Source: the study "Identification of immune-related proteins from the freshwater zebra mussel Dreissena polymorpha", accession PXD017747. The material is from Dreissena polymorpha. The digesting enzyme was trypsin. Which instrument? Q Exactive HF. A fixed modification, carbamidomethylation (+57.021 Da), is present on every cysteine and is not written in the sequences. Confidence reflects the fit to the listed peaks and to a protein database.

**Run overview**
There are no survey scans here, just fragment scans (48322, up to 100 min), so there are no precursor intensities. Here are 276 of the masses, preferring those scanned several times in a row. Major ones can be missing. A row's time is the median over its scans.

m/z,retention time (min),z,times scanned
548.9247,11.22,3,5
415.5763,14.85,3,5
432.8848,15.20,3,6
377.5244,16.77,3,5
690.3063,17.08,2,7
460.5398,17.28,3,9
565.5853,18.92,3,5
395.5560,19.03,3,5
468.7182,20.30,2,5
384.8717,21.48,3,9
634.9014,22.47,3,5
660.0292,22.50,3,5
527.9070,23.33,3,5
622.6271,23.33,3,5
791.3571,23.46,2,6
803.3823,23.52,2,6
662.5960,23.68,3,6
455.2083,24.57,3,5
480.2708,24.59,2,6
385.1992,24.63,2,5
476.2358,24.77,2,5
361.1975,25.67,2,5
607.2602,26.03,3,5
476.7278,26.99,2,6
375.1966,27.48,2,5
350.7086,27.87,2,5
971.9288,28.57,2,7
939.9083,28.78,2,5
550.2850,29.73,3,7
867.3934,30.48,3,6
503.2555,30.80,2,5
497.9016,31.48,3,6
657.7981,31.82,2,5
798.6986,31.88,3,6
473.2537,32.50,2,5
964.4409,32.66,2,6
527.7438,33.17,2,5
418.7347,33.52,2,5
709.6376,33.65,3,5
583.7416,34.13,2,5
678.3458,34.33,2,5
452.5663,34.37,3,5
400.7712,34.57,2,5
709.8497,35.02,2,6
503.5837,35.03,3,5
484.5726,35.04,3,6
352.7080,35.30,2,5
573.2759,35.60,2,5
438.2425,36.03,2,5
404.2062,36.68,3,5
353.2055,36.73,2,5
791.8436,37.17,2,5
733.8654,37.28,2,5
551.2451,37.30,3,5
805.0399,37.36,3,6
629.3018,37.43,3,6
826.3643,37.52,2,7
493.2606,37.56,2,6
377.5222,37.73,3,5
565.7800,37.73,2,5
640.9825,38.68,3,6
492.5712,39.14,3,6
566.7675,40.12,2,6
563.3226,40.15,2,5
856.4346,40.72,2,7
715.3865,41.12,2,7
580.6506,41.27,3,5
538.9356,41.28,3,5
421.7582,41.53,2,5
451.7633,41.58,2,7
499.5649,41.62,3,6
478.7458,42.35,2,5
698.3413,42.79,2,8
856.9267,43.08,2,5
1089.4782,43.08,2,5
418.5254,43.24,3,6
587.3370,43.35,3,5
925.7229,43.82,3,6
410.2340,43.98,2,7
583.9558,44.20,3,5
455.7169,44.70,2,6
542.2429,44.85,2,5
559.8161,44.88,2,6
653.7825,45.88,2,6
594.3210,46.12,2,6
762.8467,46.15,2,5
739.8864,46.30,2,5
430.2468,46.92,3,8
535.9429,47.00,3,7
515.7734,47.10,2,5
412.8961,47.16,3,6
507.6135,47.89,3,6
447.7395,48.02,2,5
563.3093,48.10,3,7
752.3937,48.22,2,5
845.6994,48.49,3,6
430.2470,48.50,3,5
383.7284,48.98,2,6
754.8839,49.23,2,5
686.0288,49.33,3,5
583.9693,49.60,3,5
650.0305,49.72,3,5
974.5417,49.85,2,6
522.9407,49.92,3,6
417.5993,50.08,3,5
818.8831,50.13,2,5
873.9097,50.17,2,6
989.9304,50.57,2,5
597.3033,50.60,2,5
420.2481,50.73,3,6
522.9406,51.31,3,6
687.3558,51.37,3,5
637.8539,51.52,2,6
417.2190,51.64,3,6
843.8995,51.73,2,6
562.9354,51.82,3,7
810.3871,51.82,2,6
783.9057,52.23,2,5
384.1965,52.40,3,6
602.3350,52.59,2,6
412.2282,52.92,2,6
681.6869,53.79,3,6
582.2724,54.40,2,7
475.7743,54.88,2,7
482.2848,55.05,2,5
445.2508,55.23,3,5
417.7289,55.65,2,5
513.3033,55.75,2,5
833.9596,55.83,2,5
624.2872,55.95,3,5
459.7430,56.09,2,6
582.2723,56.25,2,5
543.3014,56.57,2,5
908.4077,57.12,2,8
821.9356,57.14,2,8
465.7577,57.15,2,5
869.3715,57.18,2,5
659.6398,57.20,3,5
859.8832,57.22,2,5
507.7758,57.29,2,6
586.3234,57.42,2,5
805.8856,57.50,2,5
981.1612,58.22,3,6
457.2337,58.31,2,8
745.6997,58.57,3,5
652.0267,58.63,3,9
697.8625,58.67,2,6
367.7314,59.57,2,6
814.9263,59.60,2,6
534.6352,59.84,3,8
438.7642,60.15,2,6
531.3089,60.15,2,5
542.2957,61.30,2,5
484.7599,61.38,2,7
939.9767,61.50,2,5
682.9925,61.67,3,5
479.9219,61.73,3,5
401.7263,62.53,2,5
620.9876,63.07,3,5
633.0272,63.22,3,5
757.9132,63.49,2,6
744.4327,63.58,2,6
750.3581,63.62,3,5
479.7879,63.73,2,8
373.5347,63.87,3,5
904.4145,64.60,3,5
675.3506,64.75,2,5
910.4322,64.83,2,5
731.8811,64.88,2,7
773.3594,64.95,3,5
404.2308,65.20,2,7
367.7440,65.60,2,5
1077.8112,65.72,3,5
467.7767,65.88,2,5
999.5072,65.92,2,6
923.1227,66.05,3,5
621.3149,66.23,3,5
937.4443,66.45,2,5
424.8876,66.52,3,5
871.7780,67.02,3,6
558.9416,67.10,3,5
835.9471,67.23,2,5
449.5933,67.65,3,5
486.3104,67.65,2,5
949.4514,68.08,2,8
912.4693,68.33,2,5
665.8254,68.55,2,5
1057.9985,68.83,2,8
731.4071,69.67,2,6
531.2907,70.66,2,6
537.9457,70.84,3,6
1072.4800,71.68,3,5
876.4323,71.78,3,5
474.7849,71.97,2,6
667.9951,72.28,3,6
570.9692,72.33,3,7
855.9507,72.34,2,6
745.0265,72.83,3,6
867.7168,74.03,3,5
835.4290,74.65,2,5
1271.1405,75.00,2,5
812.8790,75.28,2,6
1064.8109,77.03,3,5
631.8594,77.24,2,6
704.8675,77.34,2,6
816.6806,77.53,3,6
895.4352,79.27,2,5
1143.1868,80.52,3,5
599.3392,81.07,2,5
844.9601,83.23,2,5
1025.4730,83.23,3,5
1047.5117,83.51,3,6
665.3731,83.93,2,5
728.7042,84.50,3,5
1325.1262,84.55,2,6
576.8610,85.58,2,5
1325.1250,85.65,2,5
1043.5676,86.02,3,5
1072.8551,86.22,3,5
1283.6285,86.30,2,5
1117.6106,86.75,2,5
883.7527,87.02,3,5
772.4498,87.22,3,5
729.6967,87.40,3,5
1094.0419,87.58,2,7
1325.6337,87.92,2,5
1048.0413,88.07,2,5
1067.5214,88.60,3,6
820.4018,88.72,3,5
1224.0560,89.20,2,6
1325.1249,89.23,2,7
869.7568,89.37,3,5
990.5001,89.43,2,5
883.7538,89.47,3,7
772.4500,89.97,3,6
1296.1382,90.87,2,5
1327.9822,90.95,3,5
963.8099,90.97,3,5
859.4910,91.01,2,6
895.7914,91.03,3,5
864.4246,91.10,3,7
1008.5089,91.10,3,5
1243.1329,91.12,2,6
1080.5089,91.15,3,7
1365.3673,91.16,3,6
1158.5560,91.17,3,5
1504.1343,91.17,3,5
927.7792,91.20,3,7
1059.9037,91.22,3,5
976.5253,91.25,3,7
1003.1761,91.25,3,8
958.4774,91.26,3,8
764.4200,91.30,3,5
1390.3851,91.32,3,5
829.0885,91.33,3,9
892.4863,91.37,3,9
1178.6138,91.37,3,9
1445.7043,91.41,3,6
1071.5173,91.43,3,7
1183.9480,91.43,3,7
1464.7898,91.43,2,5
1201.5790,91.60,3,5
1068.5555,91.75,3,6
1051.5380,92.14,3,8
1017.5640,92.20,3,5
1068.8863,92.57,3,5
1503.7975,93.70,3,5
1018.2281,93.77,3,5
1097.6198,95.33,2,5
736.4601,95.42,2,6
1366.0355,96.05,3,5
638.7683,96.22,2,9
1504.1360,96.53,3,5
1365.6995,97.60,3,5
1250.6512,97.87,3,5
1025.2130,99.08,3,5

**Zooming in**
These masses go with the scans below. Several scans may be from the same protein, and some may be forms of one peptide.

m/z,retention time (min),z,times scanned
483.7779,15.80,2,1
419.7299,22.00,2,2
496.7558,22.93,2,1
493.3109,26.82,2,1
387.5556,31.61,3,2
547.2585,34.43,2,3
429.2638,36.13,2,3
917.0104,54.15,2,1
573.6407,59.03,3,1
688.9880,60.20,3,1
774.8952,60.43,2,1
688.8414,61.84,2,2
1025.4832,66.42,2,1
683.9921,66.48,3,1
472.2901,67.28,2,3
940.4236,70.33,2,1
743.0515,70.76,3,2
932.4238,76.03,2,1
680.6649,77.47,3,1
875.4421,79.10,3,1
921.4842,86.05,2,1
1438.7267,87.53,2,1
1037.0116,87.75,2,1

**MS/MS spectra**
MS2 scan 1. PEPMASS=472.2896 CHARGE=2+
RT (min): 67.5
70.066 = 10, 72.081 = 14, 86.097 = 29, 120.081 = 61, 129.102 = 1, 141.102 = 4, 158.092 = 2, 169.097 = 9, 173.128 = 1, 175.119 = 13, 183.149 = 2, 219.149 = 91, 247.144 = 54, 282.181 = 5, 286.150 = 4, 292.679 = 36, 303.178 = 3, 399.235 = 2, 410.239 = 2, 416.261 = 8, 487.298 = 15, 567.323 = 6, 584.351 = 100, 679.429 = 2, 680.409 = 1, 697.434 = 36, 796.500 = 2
Sequences that fit:
1. FVLPALQR (prob. 0.99)
Assigned peaks:
y5	584.35
a2	219.15
F immonium	120.08
b2	247.14
y6	697.43
y5++	292.68
L/I immonium	86.10
y4	487.30
V immonium	72.08
y1	175.12
P immonium	70.07
PA internal	169.10
y3	416.26
y5-NH3	567.32
LPA internal	282.18
y2-NH3	286.15
PA-CO internal	141.10
y2	303.18
PALQ internal	410.24
y1-NH3	158.09
y7	796.50
y3-NH3	399.24
y6-NH3	680.41

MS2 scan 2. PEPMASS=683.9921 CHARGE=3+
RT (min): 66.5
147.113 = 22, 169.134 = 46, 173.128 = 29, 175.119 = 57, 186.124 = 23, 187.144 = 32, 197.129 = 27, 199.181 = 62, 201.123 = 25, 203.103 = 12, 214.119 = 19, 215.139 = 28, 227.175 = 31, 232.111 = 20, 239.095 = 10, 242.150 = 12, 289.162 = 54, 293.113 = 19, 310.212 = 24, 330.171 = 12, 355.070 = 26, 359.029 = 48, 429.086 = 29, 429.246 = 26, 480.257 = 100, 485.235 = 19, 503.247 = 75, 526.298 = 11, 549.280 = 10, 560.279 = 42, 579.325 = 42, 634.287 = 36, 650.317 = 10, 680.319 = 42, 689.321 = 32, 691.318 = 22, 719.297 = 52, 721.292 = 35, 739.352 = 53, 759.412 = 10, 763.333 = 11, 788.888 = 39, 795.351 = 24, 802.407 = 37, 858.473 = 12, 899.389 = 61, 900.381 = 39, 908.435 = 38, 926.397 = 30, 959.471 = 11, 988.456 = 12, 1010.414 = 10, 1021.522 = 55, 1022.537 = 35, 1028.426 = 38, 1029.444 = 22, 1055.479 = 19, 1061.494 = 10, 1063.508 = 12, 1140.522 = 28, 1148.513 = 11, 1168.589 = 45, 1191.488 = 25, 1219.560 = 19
Sequences that fit:
1. GKMVLTEVYECCVGFTR isolated at M+1 (prob. 0.99)
Assigned peaks:
y4	480.26
y7	899.39
y1	175.12
y6	739.35
y5	579.33
y8	1028.43
y9	1191.49
b2	186.12
b8	858.47
y8-H2O	1010.41
b7	759.41

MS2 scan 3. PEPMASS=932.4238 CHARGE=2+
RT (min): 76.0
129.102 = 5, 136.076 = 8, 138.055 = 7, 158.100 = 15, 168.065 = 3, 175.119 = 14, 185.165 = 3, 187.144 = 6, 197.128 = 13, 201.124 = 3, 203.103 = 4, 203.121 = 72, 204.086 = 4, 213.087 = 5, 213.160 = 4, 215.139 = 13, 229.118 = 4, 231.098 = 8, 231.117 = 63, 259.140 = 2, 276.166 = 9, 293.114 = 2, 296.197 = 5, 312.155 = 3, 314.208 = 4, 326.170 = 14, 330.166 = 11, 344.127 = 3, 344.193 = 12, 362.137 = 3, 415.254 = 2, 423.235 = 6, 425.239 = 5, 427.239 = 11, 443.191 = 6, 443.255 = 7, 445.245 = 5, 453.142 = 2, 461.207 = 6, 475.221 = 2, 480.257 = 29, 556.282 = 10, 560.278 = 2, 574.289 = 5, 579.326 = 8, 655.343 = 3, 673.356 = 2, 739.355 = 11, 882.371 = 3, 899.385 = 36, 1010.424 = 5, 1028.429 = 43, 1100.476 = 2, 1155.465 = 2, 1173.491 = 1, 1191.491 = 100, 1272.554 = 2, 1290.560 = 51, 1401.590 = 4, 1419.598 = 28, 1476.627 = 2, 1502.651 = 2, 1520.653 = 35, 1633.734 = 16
Sequences that fit:
1. MVLTEVYECCVGFTR (prob. 0.99)
Assigned peaks:
y9	1191.49
a2	203.12
b2	231.12
y10	1290.56
y8	1028.43
y7	899.39
y12	1520.65
y4	480.26
y11	1419.60
y13	1633.73
y1	175.12
LT internal	215.14
LT-H2O internal	197.13
TEV internal	330.17
y6	739.36
b4-H2O	427.24
b5-H2O	556.28
y2	276.17
TE internal	231.10
y5	579.33
Y immonium	136.08
y3	423.24
LT-CO internal	187.14
y8-H2O	1010.42
b4	445.25
b5	574.29
VLT-H2O internal	296.20
TE-H2O internal	213.09
y11-H2O	1401.59
VL internal	213.16
EV internal	229.12
VLT internal	314.21
TE-CO internal	203.10
EV-CO internal	201.12
TEV-H2O internal	312.16
b6-H2O	655.34
VL-CO internal	185.17
y2-NH3	259.14
YEC internal	453.14
y12-H2O	1502.65
YE internal	293.11
y10-H2O	1272.55
b6	673.36
y9-H2O	1173.49

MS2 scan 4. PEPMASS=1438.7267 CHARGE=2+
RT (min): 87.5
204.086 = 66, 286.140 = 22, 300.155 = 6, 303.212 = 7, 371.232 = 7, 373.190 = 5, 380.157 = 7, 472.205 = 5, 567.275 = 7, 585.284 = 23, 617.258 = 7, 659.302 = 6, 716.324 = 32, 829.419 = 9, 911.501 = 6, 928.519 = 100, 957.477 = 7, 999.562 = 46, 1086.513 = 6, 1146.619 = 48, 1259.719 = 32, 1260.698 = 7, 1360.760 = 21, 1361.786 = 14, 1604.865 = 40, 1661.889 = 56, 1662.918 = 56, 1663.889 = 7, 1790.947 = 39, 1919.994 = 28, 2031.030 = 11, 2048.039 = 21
Sequences that fit:
1. VADIADMLQEEGPFTLFAPTNEALKR (prob. 0.99)
Assigned peaks:
y8	928.52
y15	1661.89
y10	1146.62
y9	999.56
y14	1604.87
y16	1790.95
b7	716.32
y11	1259.72
y17	1919.99
b6	585.28
b3	286.14
y18	2048.04
y12	1360.76
y18-NH3	2031.03
b8	829.42
y2	303.21
b6-H2O	567.28
b9	957.48
y8-NH3	911.50
b10	1086.51
ADI internal	300.16
MLQ internal	373.19

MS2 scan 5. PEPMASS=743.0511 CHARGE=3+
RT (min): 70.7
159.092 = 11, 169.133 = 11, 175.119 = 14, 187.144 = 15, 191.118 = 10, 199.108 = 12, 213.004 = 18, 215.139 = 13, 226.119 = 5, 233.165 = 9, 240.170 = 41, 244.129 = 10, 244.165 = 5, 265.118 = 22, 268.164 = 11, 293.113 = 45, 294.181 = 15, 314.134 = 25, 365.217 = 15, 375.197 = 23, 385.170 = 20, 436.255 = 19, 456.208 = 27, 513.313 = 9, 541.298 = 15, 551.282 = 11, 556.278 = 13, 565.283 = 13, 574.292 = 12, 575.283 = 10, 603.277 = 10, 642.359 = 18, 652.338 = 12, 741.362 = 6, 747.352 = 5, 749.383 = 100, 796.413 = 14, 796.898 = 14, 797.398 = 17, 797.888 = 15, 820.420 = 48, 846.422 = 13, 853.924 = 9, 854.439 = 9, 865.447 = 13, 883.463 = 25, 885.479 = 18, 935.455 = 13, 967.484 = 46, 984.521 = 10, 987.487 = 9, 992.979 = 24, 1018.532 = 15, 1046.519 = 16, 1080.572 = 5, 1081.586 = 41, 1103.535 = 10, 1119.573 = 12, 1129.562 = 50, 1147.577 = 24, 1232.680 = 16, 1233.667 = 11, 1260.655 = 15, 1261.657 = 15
Sequences that fit:
1. AATLREPGSYTLFAPTDAAFK (prob. 0.99)
Assigned peaks:
y7	749.38
b11-H2O	1129.56
y8	820.42
y9	967.48
PTDAA internal	456.21
PTD internal	314.13
b9	883.46
b11	1147.58
y7++	375.20
YT internal	265.12
APTD internal	385.17
y4	436.26
b6	642.36
b10	1046.52
b12 iso1	1261.66
a10	1018.53
y2	294.18
b12	1260.66
y3	365.22
TL-CO internal	187.14
TL internal	215.14
b9-H2O	865.45
b11-H2O++	565.28
b11++	574.29
a11	1119.57
PT internal	199.11
y6	652.34
y5	551.28
b3	244.13
PTDAAF internal	603.28
b5	513.31
y10	1080.57
b3-H2O	226.12

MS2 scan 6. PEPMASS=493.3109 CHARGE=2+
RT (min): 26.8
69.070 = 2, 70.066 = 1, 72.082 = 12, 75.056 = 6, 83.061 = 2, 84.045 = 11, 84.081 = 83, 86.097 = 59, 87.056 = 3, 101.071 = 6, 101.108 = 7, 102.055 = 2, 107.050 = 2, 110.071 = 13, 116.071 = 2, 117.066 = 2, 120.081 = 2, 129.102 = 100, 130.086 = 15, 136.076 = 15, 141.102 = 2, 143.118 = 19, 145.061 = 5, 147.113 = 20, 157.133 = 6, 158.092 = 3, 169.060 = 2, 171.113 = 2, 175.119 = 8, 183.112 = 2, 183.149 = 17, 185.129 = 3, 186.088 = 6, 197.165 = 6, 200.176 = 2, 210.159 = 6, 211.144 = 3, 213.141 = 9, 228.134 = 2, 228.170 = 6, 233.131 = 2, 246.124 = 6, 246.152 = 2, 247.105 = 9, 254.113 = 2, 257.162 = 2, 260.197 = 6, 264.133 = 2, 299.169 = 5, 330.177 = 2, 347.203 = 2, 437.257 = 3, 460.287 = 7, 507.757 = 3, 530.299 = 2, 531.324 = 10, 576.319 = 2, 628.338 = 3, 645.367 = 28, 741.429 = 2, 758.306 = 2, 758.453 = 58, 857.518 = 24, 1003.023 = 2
Sequences that fit:
1. KVINALTAR (prob. 0.99)
Assigned peaks:
K-NH3 immonium	84.08
L/I immonium	86.10
y7	758.45
y6	645.37
y8	857.52
V immonium	72.08
y5	531.32
y1	175.12
y4	460.29
a1	101.11
b2-H2O	210.16
b2	228.17
INA internal	299.17
b2-NH3	211.14
N immonium	87.06
y6-NH3	628.34
y1-NH3	158.09
y3	347.20
y3-NH3	330.18
a2	200.18
y5-H2O++	257.16
y7-NH3	741.43
y2	246.15

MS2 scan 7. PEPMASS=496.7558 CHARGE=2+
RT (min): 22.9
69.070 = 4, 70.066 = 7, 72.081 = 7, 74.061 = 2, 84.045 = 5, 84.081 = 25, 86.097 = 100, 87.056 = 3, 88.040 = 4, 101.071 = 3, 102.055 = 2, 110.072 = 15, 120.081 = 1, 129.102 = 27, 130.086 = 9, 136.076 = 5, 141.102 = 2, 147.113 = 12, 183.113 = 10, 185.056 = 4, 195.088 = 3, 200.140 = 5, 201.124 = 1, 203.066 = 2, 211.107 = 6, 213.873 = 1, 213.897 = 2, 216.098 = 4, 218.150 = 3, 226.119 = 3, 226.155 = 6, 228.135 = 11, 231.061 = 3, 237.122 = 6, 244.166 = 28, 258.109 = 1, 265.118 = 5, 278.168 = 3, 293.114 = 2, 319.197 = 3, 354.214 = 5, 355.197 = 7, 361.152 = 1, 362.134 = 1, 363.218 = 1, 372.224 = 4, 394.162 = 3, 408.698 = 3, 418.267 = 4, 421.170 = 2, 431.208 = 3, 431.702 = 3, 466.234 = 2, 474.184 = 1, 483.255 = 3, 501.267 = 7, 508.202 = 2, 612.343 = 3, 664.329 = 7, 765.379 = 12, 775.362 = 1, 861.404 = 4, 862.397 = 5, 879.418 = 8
Sequences that fit:
1. INTYEQPK (prob. 0.99)
Assigned peaks:
L/I immonium	86.10
y2	244.17
y1-H2O	129.10
K-NH3 immonium	84.08
y1	147.11
y6	765.38
b2	228.14
y1-NH3	130.09
y7	879.42
y4	501.27
y5	664.33
y3-NH3	355.20
P immonium	70.07
b2-NH3	211.11
TY-CO internal	237.12
y2-H2O	226.16
E-H2O immonium	84.05
y7-NH3	862.40
Y immonium	136.08
TY internal	265.12
a2	200.14
y3-H2O	354.21
y3	372.22
y7-H2O	861.40
NT internal	216.10
Q immonium	101.07
QP internal	226.12
N immonium	87.06
TYE internal	394.16
y4-H2O	483.26
y7-H2O++	431.21
y7-NH3++	431.70
YEQ internal	421.17
E immonium	102.06
YE internal	293.11
NTYE internal	508.20
T immonium	74.06
EQ internal	258.11

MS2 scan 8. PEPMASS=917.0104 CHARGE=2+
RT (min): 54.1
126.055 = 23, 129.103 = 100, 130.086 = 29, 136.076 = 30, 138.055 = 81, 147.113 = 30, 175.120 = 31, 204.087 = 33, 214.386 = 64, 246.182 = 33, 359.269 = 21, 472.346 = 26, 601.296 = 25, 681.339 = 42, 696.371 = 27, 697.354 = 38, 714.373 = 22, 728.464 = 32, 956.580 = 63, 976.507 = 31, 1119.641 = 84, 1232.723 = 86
Sequences that fit:
1. DKDNKLYVEGAQIIVK (prob. 0.99)
Assigned peaks:
y1-H2O	129.10
y11	1232.72
y10	1119.64
y9	956.58
b12++	681.34
b6-NH3	697.35
y2	246.18
y7	728.46
b8	976.51
y1	147.11
Y immonium	136.08
y1-NH3	130.09
b6-H2O	696.37
y4	472.35
b5	601.30
b6	714.37
y3	359.27

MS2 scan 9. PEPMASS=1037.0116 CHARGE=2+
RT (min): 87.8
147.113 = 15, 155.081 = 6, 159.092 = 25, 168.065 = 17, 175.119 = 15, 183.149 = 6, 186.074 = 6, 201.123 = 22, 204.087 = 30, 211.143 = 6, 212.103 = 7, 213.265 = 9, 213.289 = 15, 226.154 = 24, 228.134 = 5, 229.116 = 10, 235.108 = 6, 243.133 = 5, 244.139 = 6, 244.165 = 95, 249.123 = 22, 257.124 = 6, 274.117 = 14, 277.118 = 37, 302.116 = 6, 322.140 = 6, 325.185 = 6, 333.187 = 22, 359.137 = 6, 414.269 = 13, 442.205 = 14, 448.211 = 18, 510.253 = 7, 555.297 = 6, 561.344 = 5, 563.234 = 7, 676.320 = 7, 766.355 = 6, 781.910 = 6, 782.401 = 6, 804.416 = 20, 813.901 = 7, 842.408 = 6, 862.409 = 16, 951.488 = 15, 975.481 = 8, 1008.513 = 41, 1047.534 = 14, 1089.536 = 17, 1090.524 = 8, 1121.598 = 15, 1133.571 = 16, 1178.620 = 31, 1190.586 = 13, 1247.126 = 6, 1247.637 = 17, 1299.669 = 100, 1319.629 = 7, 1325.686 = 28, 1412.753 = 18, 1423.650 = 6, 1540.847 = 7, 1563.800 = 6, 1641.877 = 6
Sequences that fit:
1. FEIGPGM[Oxidation]FGLGFGGEFGLPK (prob. 0.99)
Assigned peaks:
y2	244.17
y10	1008.51
b2	277.12
y12	1178.62
y13	1325.69
y2-H2O	226.15
a2	249.12
y8	804.42
y11	1121.60
y9	951.49
y1	147.11
y4	414.27
GPG internal	212.10
y16++	813.90
IGPG internal	325.19
GPGM[Oxidation] internal	359.14
PGM[Oxidation] internal	302.12
y17++	842.41
y5	561.34
GLG internal	228.13

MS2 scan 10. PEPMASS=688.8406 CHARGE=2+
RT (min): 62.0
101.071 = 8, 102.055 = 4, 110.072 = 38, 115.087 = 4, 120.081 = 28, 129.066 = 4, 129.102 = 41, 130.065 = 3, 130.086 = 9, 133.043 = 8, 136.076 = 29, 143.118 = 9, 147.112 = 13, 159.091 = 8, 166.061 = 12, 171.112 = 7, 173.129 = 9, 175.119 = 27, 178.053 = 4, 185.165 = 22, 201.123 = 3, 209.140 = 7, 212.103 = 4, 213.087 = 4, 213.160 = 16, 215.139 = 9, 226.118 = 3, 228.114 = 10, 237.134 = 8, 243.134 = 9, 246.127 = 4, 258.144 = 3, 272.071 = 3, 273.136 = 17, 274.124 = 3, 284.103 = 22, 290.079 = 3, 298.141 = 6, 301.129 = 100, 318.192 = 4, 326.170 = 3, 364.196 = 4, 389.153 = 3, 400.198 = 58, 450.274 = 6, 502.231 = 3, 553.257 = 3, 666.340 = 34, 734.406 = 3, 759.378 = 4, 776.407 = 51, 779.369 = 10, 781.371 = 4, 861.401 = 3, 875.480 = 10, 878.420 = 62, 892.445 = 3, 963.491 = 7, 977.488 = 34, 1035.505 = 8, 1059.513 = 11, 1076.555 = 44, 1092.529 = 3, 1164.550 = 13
Sequences that fit:
1. YHVVPDLFACR (prob. 0.99)
Assigned peaks:
b2	301.13
y7	878.42
b3	400.20
y9	1076.56
H immonium	110.07
y8	977.49
y5	666.34
Y immonium	136.08
F immonium	120.08
y1	175.12
a2	273.14
C(cam) immonium	133.04
HV internal	237.13
HV-CO internal	209.14
PD internal	213.09
y6	781.37
PDL internal	326.17
y4	553.26

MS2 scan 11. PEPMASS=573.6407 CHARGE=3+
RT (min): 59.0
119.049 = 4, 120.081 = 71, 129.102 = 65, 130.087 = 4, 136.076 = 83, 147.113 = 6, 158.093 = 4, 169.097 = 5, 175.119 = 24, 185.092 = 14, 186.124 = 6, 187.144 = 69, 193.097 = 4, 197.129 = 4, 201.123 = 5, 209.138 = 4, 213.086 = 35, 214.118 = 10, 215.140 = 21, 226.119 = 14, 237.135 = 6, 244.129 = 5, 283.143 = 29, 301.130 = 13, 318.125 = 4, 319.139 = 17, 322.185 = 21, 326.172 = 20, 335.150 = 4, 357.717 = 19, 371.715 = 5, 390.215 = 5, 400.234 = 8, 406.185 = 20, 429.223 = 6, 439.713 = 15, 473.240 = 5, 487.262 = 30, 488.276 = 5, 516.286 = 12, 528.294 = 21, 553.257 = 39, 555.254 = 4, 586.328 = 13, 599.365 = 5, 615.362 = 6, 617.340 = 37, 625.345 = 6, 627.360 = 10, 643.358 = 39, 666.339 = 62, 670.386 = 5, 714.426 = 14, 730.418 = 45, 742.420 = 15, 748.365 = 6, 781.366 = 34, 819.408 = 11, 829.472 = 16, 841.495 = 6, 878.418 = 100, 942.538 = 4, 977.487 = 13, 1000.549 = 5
Compared with scan 10, the neutral mass is about 342.23 Da heavier. Shared peaks include scan 10's y1, y4, y5, y6, y7 and y8. Moved by the same mass: scan 10's b2 to 643.36 (b5 here), b3 to 742.42 (b6 here).
Sequences that fit:
1. TLKYHVVPDLFACR (prob. 0.99)
Assigned peaks:
y7	878.42
Y immonium	136.08
F immonium	120.08
a2	187.14
y5	666.34
b5	643.36
y4	553.26
PD internal	213.09
y6	781.37
y1	175.12
KYHV internal	528.29
b2	215.14
b5++	322.19
y3	406.19
PDL internal	326.17
b6	742.42
y7++	439.71
PD-CO internal	185.09
a6	714.43
YH internal	301.13
y8	977.49
b5-H2O	625.35
KYH internal	429.22
a5	615.36
b7	841.50
HV internal	237.14
b6++	371.72
PDLF internal	473.24
HV-CO internal	209.14
y2-NH3	318.13
y1-NH3	158.09
y2	335.15
b2-H2O	197.13

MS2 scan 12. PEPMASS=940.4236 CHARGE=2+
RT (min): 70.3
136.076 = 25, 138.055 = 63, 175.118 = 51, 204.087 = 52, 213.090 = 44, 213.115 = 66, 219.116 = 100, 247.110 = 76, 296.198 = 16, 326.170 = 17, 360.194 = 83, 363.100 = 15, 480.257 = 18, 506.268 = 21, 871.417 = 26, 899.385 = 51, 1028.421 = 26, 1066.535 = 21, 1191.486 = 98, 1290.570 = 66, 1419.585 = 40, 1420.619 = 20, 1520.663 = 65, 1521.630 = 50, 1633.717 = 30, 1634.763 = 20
Against scan 3, this peptide measures about 16.00 Da heavier. Shared peaks include that scan's y4, y7, y8, y9, y10, y11, y12 and y13. Shifted by that mass: scan 3's b2 to 247.11.
Sequences that fit:
1. M[Oxidation]VLTEVYECCVGFTR (prob. 0.99)
Assigned peaks:
a2	219.12
y9	1191.49
b3	360.19
b2	247.11
y10	1290.57
y12	1520.66
y7	899.39
y1	175.12
y11	1419.59
y13	1633.72
y8	1028.42
Y immonium	136.08
y4	480.26
b3-CH4SO	296.20

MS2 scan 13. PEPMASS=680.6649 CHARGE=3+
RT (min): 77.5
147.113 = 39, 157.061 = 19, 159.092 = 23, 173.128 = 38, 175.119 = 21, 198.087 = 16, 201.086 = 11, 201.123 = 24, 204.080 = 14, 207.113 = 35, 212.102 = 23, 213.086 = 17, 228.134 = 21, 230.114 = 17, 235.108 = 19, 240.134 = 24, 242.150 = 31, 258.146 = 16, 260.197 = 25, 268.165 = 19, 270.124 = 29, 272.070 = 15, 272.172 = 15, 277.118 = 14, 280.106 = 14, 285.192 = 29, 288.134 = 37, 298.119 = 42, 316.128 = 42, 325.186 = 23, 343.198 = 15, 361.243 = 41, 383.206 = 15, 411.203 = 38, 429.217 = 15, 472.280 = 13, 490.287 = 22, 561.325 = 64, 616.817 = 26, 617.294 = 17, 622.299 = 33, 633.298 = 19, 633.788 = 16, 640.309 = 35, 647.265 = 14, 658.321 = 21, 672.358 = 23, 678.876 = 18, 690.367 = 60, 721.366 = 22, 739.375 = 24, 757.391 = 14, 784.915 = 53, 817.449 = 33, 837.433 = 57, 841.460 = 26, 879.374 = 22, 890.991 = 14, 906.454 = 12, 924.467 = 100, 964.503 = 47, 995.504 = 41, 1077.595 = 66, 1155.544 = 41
Sequences that fit:
1. EWLQTVQCASFEAETIK (prob. 0.99)
Assigned peaks:
y8	924.47
y5	561.33
y6	690.37
y7	837.43
b2	316.13
b2-H2O	298.12
y10	1155.54
y3	361.24
y9	995.50
y1	147.11
b3-H2O	411.20
TV-CO internal	173.13
a2	288.13
b5-H2O	640.31
SF-CO internal	207.11
LQ internal	242.15
y2	260.20
TV internal	201.12
b6-H2O	739.38
QT-H2O internal	212.10
LQT-H2O internal	325.19
y6-H2O	672.36
W immonium	159.09
y4	490.29
VQ internal	228.13
b5	658.32
SF internal	235.11
y11-H2O++	633.30
QT internal	230.11
y11-NH3++	633.79
b3	429.22
LQT internal	343.20
b6	757.39
FE internal	277.12
y4-H2O	472.28
y8-H2O	906.45
EA internal	201.09

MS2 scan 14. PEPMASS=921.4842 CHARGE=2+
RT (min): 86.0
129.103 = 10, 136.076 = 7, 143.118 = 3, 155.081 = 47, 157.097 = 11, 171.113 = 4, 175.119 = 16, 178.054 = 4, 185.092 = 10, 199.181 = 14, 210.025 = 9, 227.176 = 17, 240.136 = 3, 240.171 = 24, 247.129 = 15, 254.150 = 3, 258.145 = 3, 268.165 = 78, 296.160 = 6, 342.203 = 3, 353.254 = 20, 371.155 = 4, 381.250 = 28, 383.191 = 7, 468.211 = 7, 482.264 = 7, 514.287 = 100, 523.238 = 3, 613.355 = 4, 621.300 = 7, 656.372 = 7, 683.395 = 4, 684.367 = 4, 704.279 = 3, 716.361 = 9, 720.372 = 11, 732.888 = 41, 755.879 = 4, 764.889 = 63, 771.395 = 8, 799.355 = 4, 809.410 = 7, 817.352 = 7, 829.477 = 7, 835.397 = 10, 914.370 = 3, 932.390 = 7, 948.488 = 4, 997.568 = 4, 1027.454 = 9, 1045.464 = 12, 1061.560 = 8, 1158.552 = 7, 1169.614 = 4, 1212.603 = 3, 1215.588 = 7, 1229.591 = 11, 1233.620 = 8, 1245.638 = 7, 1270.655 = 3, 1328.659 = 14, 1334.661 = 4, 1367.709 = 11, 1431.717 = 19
Sequences that fit:
1. LLSPPTGDLLDVLAM[Oxidation]DR (prob. 0.99)
Assigned peaks:
y14++	764.89
y14-CH4SO++	732.89
y13	1431.72
b2	227.18
y1	175.12
a2	199.18
y13-CH4SO	1367.71
y6	720.37
y7	835.40
y13++	716.36
y11	1233.62
y7-CH4SO	771.40
y9	1061.56
y6-CH4SO	656.37
y5	621.30
SPPT internal	383.19
PPTGD internal	468.21
PPT internal	296.16
y12	1334.66
y9-CH4SO	997.57
y11-CH4SO	1169.61
y8	948.49
y14-H2O++	755.88
PTGD internal	371.16
y13-CH4SO++	684.37
DLL internal	342.20

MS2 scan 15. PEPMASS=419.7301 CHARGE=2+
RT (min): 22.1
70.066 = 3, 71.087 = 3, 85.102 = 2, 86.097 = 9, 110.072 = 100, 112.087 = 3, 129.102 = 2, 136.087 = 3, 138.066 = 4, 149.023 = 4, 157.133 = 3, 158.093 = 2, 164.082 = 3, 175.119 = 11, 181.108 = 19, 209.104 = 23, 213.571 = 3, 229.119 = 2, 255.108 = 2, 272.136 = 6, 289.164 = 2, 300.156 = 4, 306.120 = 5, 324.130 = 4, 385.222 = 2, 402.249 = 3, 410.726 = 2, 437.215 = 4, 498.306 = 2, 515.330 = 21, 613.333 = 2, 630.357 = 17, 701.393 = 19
Sequences that fit:
1. HADLLNR (prob. 0.99)
Assigned peaks:
H immonium	110.07
b2	209.10
y4	515.33
a2	181.11
y6	701.39
y5	630.36
y1	175.12
L/I immonium	86.10
y2-NH3	272.14
b3-H2O	306.12
b3	324.13
b4	437.22
ADL internal	300.16
y3	402.25
R-NH3 immonium	112.09
p-H2O++	410.73
y3-NH3	385.22
y1-NH3	158.09
DL internal	229.12
y5-NH3	613.33
y2	289.16
y4-NH3	498.31

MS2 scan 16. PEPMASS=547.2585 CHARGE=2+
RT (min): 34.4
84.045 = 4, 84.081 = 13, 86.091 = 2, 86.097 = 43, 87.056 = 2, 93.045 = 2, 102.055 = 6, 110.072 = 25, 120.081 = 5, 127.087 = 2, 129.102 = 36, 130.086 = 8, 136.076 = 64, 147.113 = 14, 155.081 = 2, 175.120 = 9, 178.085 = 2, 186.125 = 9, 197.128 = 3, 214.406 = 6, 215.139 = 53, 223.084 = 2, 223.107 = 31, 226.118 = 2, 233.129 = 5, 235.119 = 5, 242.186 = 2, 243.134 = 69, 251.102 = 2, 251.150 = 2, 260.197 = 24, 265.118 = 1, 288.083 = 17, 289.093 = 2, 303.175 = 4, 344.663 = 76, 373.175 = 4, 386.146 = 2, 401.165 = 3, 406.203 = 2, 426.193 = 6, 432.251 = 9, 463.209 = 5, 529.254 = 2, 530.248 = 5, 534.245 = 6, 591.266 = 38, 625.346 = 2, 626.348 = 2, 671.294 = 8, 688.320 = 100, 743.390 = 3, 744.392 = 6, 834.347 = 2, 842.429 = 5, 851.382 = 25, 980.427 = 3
Sequences that fit:
1. LEYPGACQR (prob. 0.99)
Assigned peaks:
y6	688.32
y6++	344.66
b2	243.13
Y immonium	136.08
a2	215.14
L/I immonium	86.10
y5	591.27
y7	851.38
y1	175.12
y6-NH3	671.29
y4	534.25
y7++	426.19
E immonium	102.06
y3	463.21
y2	303.18
E-H2O immonium	84.05
y8	980.43
PG internal	155.08
PGA internal	226.12
PGAC internal	386.15
PG-CO internal	127.09
y7-NH3	834.35

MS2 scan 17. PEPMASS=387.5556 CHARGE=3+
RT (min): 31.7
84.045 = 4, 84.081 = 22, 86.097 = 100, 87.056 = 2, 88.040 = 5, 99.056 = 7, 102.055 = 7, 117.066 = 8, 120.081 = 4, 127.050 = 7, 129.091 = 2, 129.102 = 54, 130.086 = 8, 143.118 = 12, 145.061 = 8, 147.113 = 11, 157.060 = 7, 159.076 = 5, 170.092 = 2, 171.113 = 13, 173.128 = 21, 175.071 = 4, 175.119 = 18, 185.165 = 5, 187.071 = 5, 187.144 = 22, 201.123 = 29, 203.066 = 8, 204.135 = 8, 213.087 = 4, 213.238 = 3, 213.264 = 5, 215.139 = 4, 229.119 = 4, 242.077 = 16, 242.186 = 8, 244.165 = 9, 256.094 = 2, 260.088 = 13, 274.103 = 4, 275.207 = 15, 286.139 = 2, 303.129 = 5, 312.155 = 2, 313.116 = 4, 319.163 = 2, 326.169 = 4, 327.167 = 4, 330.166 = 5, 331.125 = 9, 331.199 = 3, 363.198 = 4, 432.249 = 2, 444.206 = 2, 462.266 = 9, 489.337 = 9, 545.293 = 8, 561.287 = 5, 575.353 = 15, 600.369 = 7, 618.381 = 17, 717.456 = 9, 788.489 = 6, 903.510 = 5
Sequences that fit:
1. LGSDAVETLKK (prob. 0.99)
Assigned peaks:
L/I immonium	86.10
y1-H2O	129.10
K-NH3 immonium	84.08
y5	618.38
GSD-H2O internal	242.08
y2	275.21
GSD internal	260.09
b2	171.11
a2	143.12
y1	147.11
y4	489.34
y6	717.46
GSDA internal	331.13
y1-NH3	130.09
y5-H2O	600.37
E immonium	102.06
y7	788.49
VET internal	330.17
y8	903.51
D immonium	88.04
SDA internal	274.10
E-H2O immonium	84.05
SDA-H2O internal	256.09
b5	444.21
VET-H2O internal	312.16
DAV internal	286.14

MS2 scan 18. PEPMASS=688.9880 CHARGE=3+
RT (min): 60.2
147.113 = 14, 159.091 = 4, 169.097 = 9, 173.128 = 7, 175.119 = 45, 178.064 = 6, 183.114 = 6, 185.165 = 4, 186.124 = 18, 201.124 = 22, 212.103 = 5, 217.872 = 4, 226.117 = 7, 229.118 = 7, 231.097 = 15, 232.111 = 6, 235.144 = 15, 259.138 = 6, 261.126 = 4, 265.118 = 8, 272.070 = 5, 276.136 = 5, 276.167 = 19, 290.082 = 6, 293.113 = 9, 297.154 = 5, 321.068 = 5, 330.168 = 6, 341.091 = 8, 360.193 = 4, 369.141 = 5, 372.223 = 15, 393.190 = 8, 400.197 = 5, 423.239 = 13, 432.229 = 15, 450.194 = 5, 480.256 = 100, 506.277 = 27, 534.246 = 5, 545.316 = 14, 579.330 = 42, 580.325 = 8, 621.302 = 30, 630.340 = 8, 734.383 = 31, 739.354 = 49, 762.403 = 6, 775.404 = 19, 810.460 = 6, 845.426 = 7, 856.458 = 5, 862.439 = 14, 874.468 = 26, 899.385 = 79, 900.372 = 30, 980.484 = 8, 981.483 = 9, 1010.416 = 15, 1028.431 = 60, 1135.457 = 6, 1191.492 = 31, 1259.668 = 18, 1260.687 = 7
Against scan 12, the neutral mass is about 185.11 Da heavier. Recurring here: that scan's y1, y4, y7, y8 and y9. Moved by the same mass: that scan's b2 to 432.23 (b4 here), b3 to 545.32 (b5 here).
Sequences that fit:
1. GKM[Oxidation]VLTEVYECCVGFTR (prob. 0.99)
Assigned peaks:
y4	480.26
y7	899.39
y8	1028.43
y6	739.35
y1	175.12
y5	579.33
y9	1191.49
b8	874.47
EV-CO internal	201.12
b7	775.40
y2	276.17
b2	186.12
TE internal	231.10
b4	432.23
y8-H2O	1010.42
b5	545.32
y3	423.24
b2-NH3	169.10
YE internal	293.11
YE-CO internal	265.12
EV internal	229.12
EC internal	290.08
TEV internal	330.17
y2-NH3	259.14
b8-H2O	856.46
CC internal	321.07
y7++	450.19
EC-H2O internal	272.07
KM[Oxidation] internal	276.14
M[Oxidation]VL internal	360.19

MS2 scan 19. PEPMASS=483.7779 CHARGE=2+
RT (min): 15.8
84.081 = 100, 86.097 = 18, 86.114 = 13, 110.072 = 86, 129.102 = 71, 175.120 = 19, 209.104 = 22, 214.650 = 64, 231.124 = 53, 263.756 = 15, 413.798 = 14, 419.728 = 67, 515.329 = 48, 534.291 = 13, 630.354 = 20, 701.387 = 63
Against scan 15, the neutral mass is about 128.10 Da heavier. Recurring here: scan 15's y1, y4, y5 and y6.
Sequences that fit:
1. KHADLLNR (prob. 0.95)
Assigned peaks:
K-NH3 immonium	84.08
H immonium	110.07
y7++	419.73
y6	701.39
y4	515.33
HA internal	209.10
y5	630.35
y1	175.12
L/I immonium	86.10

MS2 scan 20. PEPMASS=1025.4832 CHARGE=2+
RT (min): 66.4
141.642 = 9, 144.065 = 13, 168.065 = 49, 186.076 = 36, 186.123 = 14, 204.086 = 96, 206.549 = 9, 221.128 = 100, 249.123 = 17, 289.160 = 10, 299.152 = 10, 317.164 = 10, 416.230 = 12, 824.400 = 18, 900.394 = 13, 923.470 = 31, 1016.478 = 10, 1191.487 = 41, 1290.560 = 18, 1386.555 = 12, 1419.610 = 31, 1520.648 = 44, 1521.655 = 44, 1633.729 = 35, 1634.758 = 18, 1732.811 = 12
Sequences that fit:
1. GKMVLTEVYECCVGFTR isolated at M+1 (prob. 0.90)
Assigned peaks:
y12 iso1	1521.66
y12	1520.65
y9	1191.49
y13	1633.73
y11	1419.61
y10	1290.56
b2	186.12
b4	416.23
y14	1732.81
p-NH3++	1016.48
b3	317.16
b3-H2O	299.15

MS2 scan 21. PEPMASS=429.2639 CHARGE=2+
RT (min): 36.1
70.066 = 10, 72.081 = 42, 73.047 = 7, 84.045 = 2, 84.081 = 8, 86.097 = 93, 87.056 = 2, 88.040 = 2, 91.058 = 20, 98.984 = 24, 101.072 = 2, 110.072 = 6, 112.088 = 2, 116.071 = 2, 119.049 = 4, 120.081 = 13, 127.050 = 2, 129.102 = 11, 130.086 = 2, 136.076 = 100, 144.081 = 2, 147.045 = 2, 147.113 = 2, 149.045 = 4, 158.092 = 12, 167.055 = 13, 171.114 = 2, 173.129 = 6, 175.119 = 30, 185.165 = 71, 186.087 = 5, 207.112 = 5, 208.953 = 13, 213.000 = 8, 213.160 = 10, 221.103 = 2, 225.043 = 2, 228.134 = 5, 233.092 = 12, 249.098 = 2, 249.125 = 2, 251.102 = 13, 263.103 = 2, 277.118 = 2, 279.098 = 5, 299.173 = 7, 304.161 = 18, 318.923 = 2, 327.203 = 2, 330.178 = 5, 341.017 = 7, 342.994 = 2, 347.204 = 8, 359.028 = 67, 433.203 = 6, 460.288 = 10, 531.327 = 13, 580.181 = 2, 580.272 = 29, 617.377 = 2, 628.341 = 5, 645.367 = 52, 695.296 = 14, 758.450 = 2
Against scan 6, this peptide measures about 128.09 Da lighter. The peaks in common include that scan's y1, y3, y4, y5, y6 and y7.
Sequences that fit:
1. VINALTAR (prob. 0.99)
Assigned peaks:
L/I immonium	86.10
a2	185.17
y6	645.37
V immonium	72.08
y1	175.12
y5	531.33
y1-NH3	158.09
b2	213.16
y4	460.29
y3	347.20
INA internal	299.17
NA internal	186.09
y6-NH3	628.34
IN internal	228.13
y3-NH3	330.18
b3	327.20
y7	758.45
R-NH3 immonium	112.09
N immonium	87.06

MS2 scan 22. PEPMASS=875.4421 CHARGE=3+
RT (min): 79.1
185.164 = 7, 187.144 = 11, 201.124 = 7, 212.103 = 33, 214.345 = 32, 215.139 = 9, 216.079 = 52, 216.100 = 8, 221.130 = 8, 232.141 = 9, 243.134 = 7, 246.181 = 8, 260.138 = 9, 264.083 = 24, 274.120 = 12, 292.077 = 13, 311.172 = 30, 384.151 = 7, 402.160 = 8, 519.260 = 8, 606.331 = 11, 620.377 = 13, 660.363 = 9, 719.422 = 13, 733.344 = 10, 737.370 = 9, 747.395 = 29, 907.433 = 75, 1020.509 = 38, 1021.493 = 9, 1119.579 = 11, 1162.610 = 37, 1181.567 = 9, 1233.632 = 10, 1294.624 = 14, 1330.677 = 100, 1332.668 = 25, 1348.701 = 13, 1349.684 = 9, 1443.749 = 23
Sequences that fit:
1. CMGNILQNHLLPNVICSSVIEGR (prob. 0.90)
Assigned peaks:
y12	1330.68
y8	907.43
y9	1020.51
PN internal	212.10
PNV internal	311.17
y7	747.40
a2	264.08
y13	1443.75
b11	1294.62
b2	292.08
IC internal	274.12
y10	1119.58
y11	1233.63
b10	1181.57
IE-CO internal	215.14
y6	660.36
y2	232.14
IE internal	243.13

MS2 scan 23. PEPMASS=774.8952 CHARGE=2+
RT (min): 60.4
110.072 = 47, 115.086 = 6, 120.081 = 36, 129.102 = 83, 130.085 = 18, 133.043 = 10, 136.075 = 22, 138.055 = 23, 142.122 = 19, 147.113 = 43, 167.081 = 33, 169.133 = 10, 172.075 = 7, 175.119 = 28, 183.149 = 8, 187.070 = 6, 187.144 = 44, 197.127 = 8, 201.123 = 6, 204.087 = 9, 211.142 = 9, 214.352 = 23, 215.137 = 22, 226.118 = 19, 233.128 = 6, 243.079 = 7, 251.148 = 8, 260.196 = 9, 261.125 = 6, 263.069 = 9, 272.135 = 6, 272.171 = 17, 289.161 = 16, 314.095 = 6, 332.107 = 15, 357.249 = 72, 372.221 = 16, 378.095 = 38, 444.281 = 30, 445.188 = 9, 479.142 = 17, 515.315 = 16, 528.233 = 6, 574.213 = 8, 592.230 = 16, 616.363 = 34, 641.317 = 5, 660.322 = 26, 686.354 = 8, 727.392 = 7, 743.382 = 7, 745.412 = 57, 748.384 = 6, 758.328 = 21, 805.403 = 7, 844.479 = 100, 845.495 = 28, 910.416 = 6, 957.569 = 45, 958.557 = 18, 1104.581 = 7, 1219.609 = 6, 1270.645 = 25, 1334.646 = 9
Sequences that fit:
1. LTDDM[Oxidation]IVETASPLK (prob. 0.99)
Assigned peaks:
y8	844.48
y1-H2O	129.10
y3	357.25
y7	745.41
y9	957.57
a2	187.14
y1	147.11
DDM[Oxidation] internal	378.10
y6	616.36
y4	444.28
y12-CH4SO	1270.65
b2	215.14
y1-NH3	130.09
TDDM[Oxidation] internal	479.14
y5	515.32
b5	592.23
TDD internal	332.11
DM[Oxidation] internal	263.07
PL internal	211.14
y12	1334.65
b4	445.19
y2	260.20
PL-CO internal	183.15
b2-H2O	197.13
b5-H2O	574.21
y10	1104.58
y7-H2O	727.39
y11	1219.61
M[Oxidation]I internal	261.13
TDD-H2O internal	314.10

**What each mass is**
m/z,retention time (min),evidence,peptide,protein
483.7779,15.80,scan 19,KHADLLNR,FAS1 domain-containing protein (A0A9D3YET0)
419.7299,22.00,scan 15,HADLLNR,FAS1 domain-containing protein (A0A9D3YET0)
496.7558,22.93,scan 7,INTYEQPK,FAS1 domain-containing protein (A0A9D3YET0)
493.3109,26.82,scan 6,KVINALTAR,Uncharacterized protein (A0A9D4MDX9)
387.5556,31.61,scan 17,LGSDAVETLKK,FAS1 domain-containing protein (A0A9D3YET0)
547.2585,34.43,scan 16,LEYPGACQR,Uncharacterized protein (A0A9D4MDX9)
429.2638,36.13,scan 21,VINALTAR,Uncharacterized protein (A0A9D4MDX9)
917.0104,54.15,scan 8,DKDNKLYVEGAQIIVK,FAS1 domain-containing protein (A0A9D3YET0)
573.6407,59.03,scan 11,TLKYHVVPDLFACR,FAS1 domain-containing protein (A0A9D3YET0)
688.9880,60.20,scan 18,GKM[Oxidation]VLTEVYECCVGFTR,FAS1 domain-containing protein (A0A9D3YET0)
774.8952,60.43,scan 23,LTDDM[Oxidation]IVETASPLK,FAS1 domain-containing protein (A0A9D3YET0)
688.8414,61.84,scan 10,YHVVPDLFACR,FAS1 domain-containing protein (A0A9D3YET0)
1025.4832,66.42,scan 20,GKMVLTEVYECCVGFTR isolated at M+1,FAS1 domain-containing protein (A0A9D3YET0)
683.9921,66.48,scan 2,GKMVLTEVYECCVGFTR isolated at M+1,FAS1 domain-containing protein (A0A9D3YET0)
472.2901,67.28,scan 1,FVLPALQR,FAS1 domain-containing protein (A0A9D3YET0)
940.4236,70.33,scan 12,M[Oxidation]VLTEVYECCVGFTR,FAS1 domain-containing protein (A0A9D3YET0)
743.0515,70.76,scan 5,AATLREPGSYTLFAPTDAAFK,FAS1 domain-containing protein (A0A9D3YET0)
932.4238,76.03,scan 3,MVLTEVYECCVGFTR,FAS1 domain-containing protein (A0A9D3YET0)
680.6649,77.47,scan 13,EWLQTVQCASFEAETIK,FAS1 domain-containing protein (A0A9D3YET0)
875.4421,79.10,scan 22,CMGNILQNHLLPNVICSSVIEGR,FAS1 domain-containing protein (A0A9D3YET0)
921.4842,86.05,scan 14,LLSPPTGDLLDVLAM[Oxidation]DR,FAS1 domain-containing protein (A0A9D3YET0)
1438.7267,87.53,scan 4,VADIADMLQEEGPFTLFAPTNEALKR,FAS1 domain-containing protein (A0A9D3YET0)
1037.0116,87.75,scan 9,FEIGPGM[Oxidation]FGLGFGGEFGLPK,FAS1 domain-containing protein (A0A9D3YET0)

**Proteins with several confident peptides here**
- Scans 1, 2, 3, 4, 5, 7, 8, 9, 10, 11, 12, 13, 14, 15, 17, 18, 19, 20, 22 and 23: 17 peptides of FAS1 domain-containing protein (DPMN_084567, A0A9D3YET0). These scans cover residues 86-105, 172-188, 250-257, 303-316, 321-328, 387-415, 422-444, 460-475, 561-574, 603-619, 631-647 and 658-694 of its 794 residues.
- Scans 6, 16 and 21: 3 peptides of Uncharacterized protein (DPMN_037632, A0A9D4MDX9). These scans cover residues 38-46 and 93-101 of its 142 residues.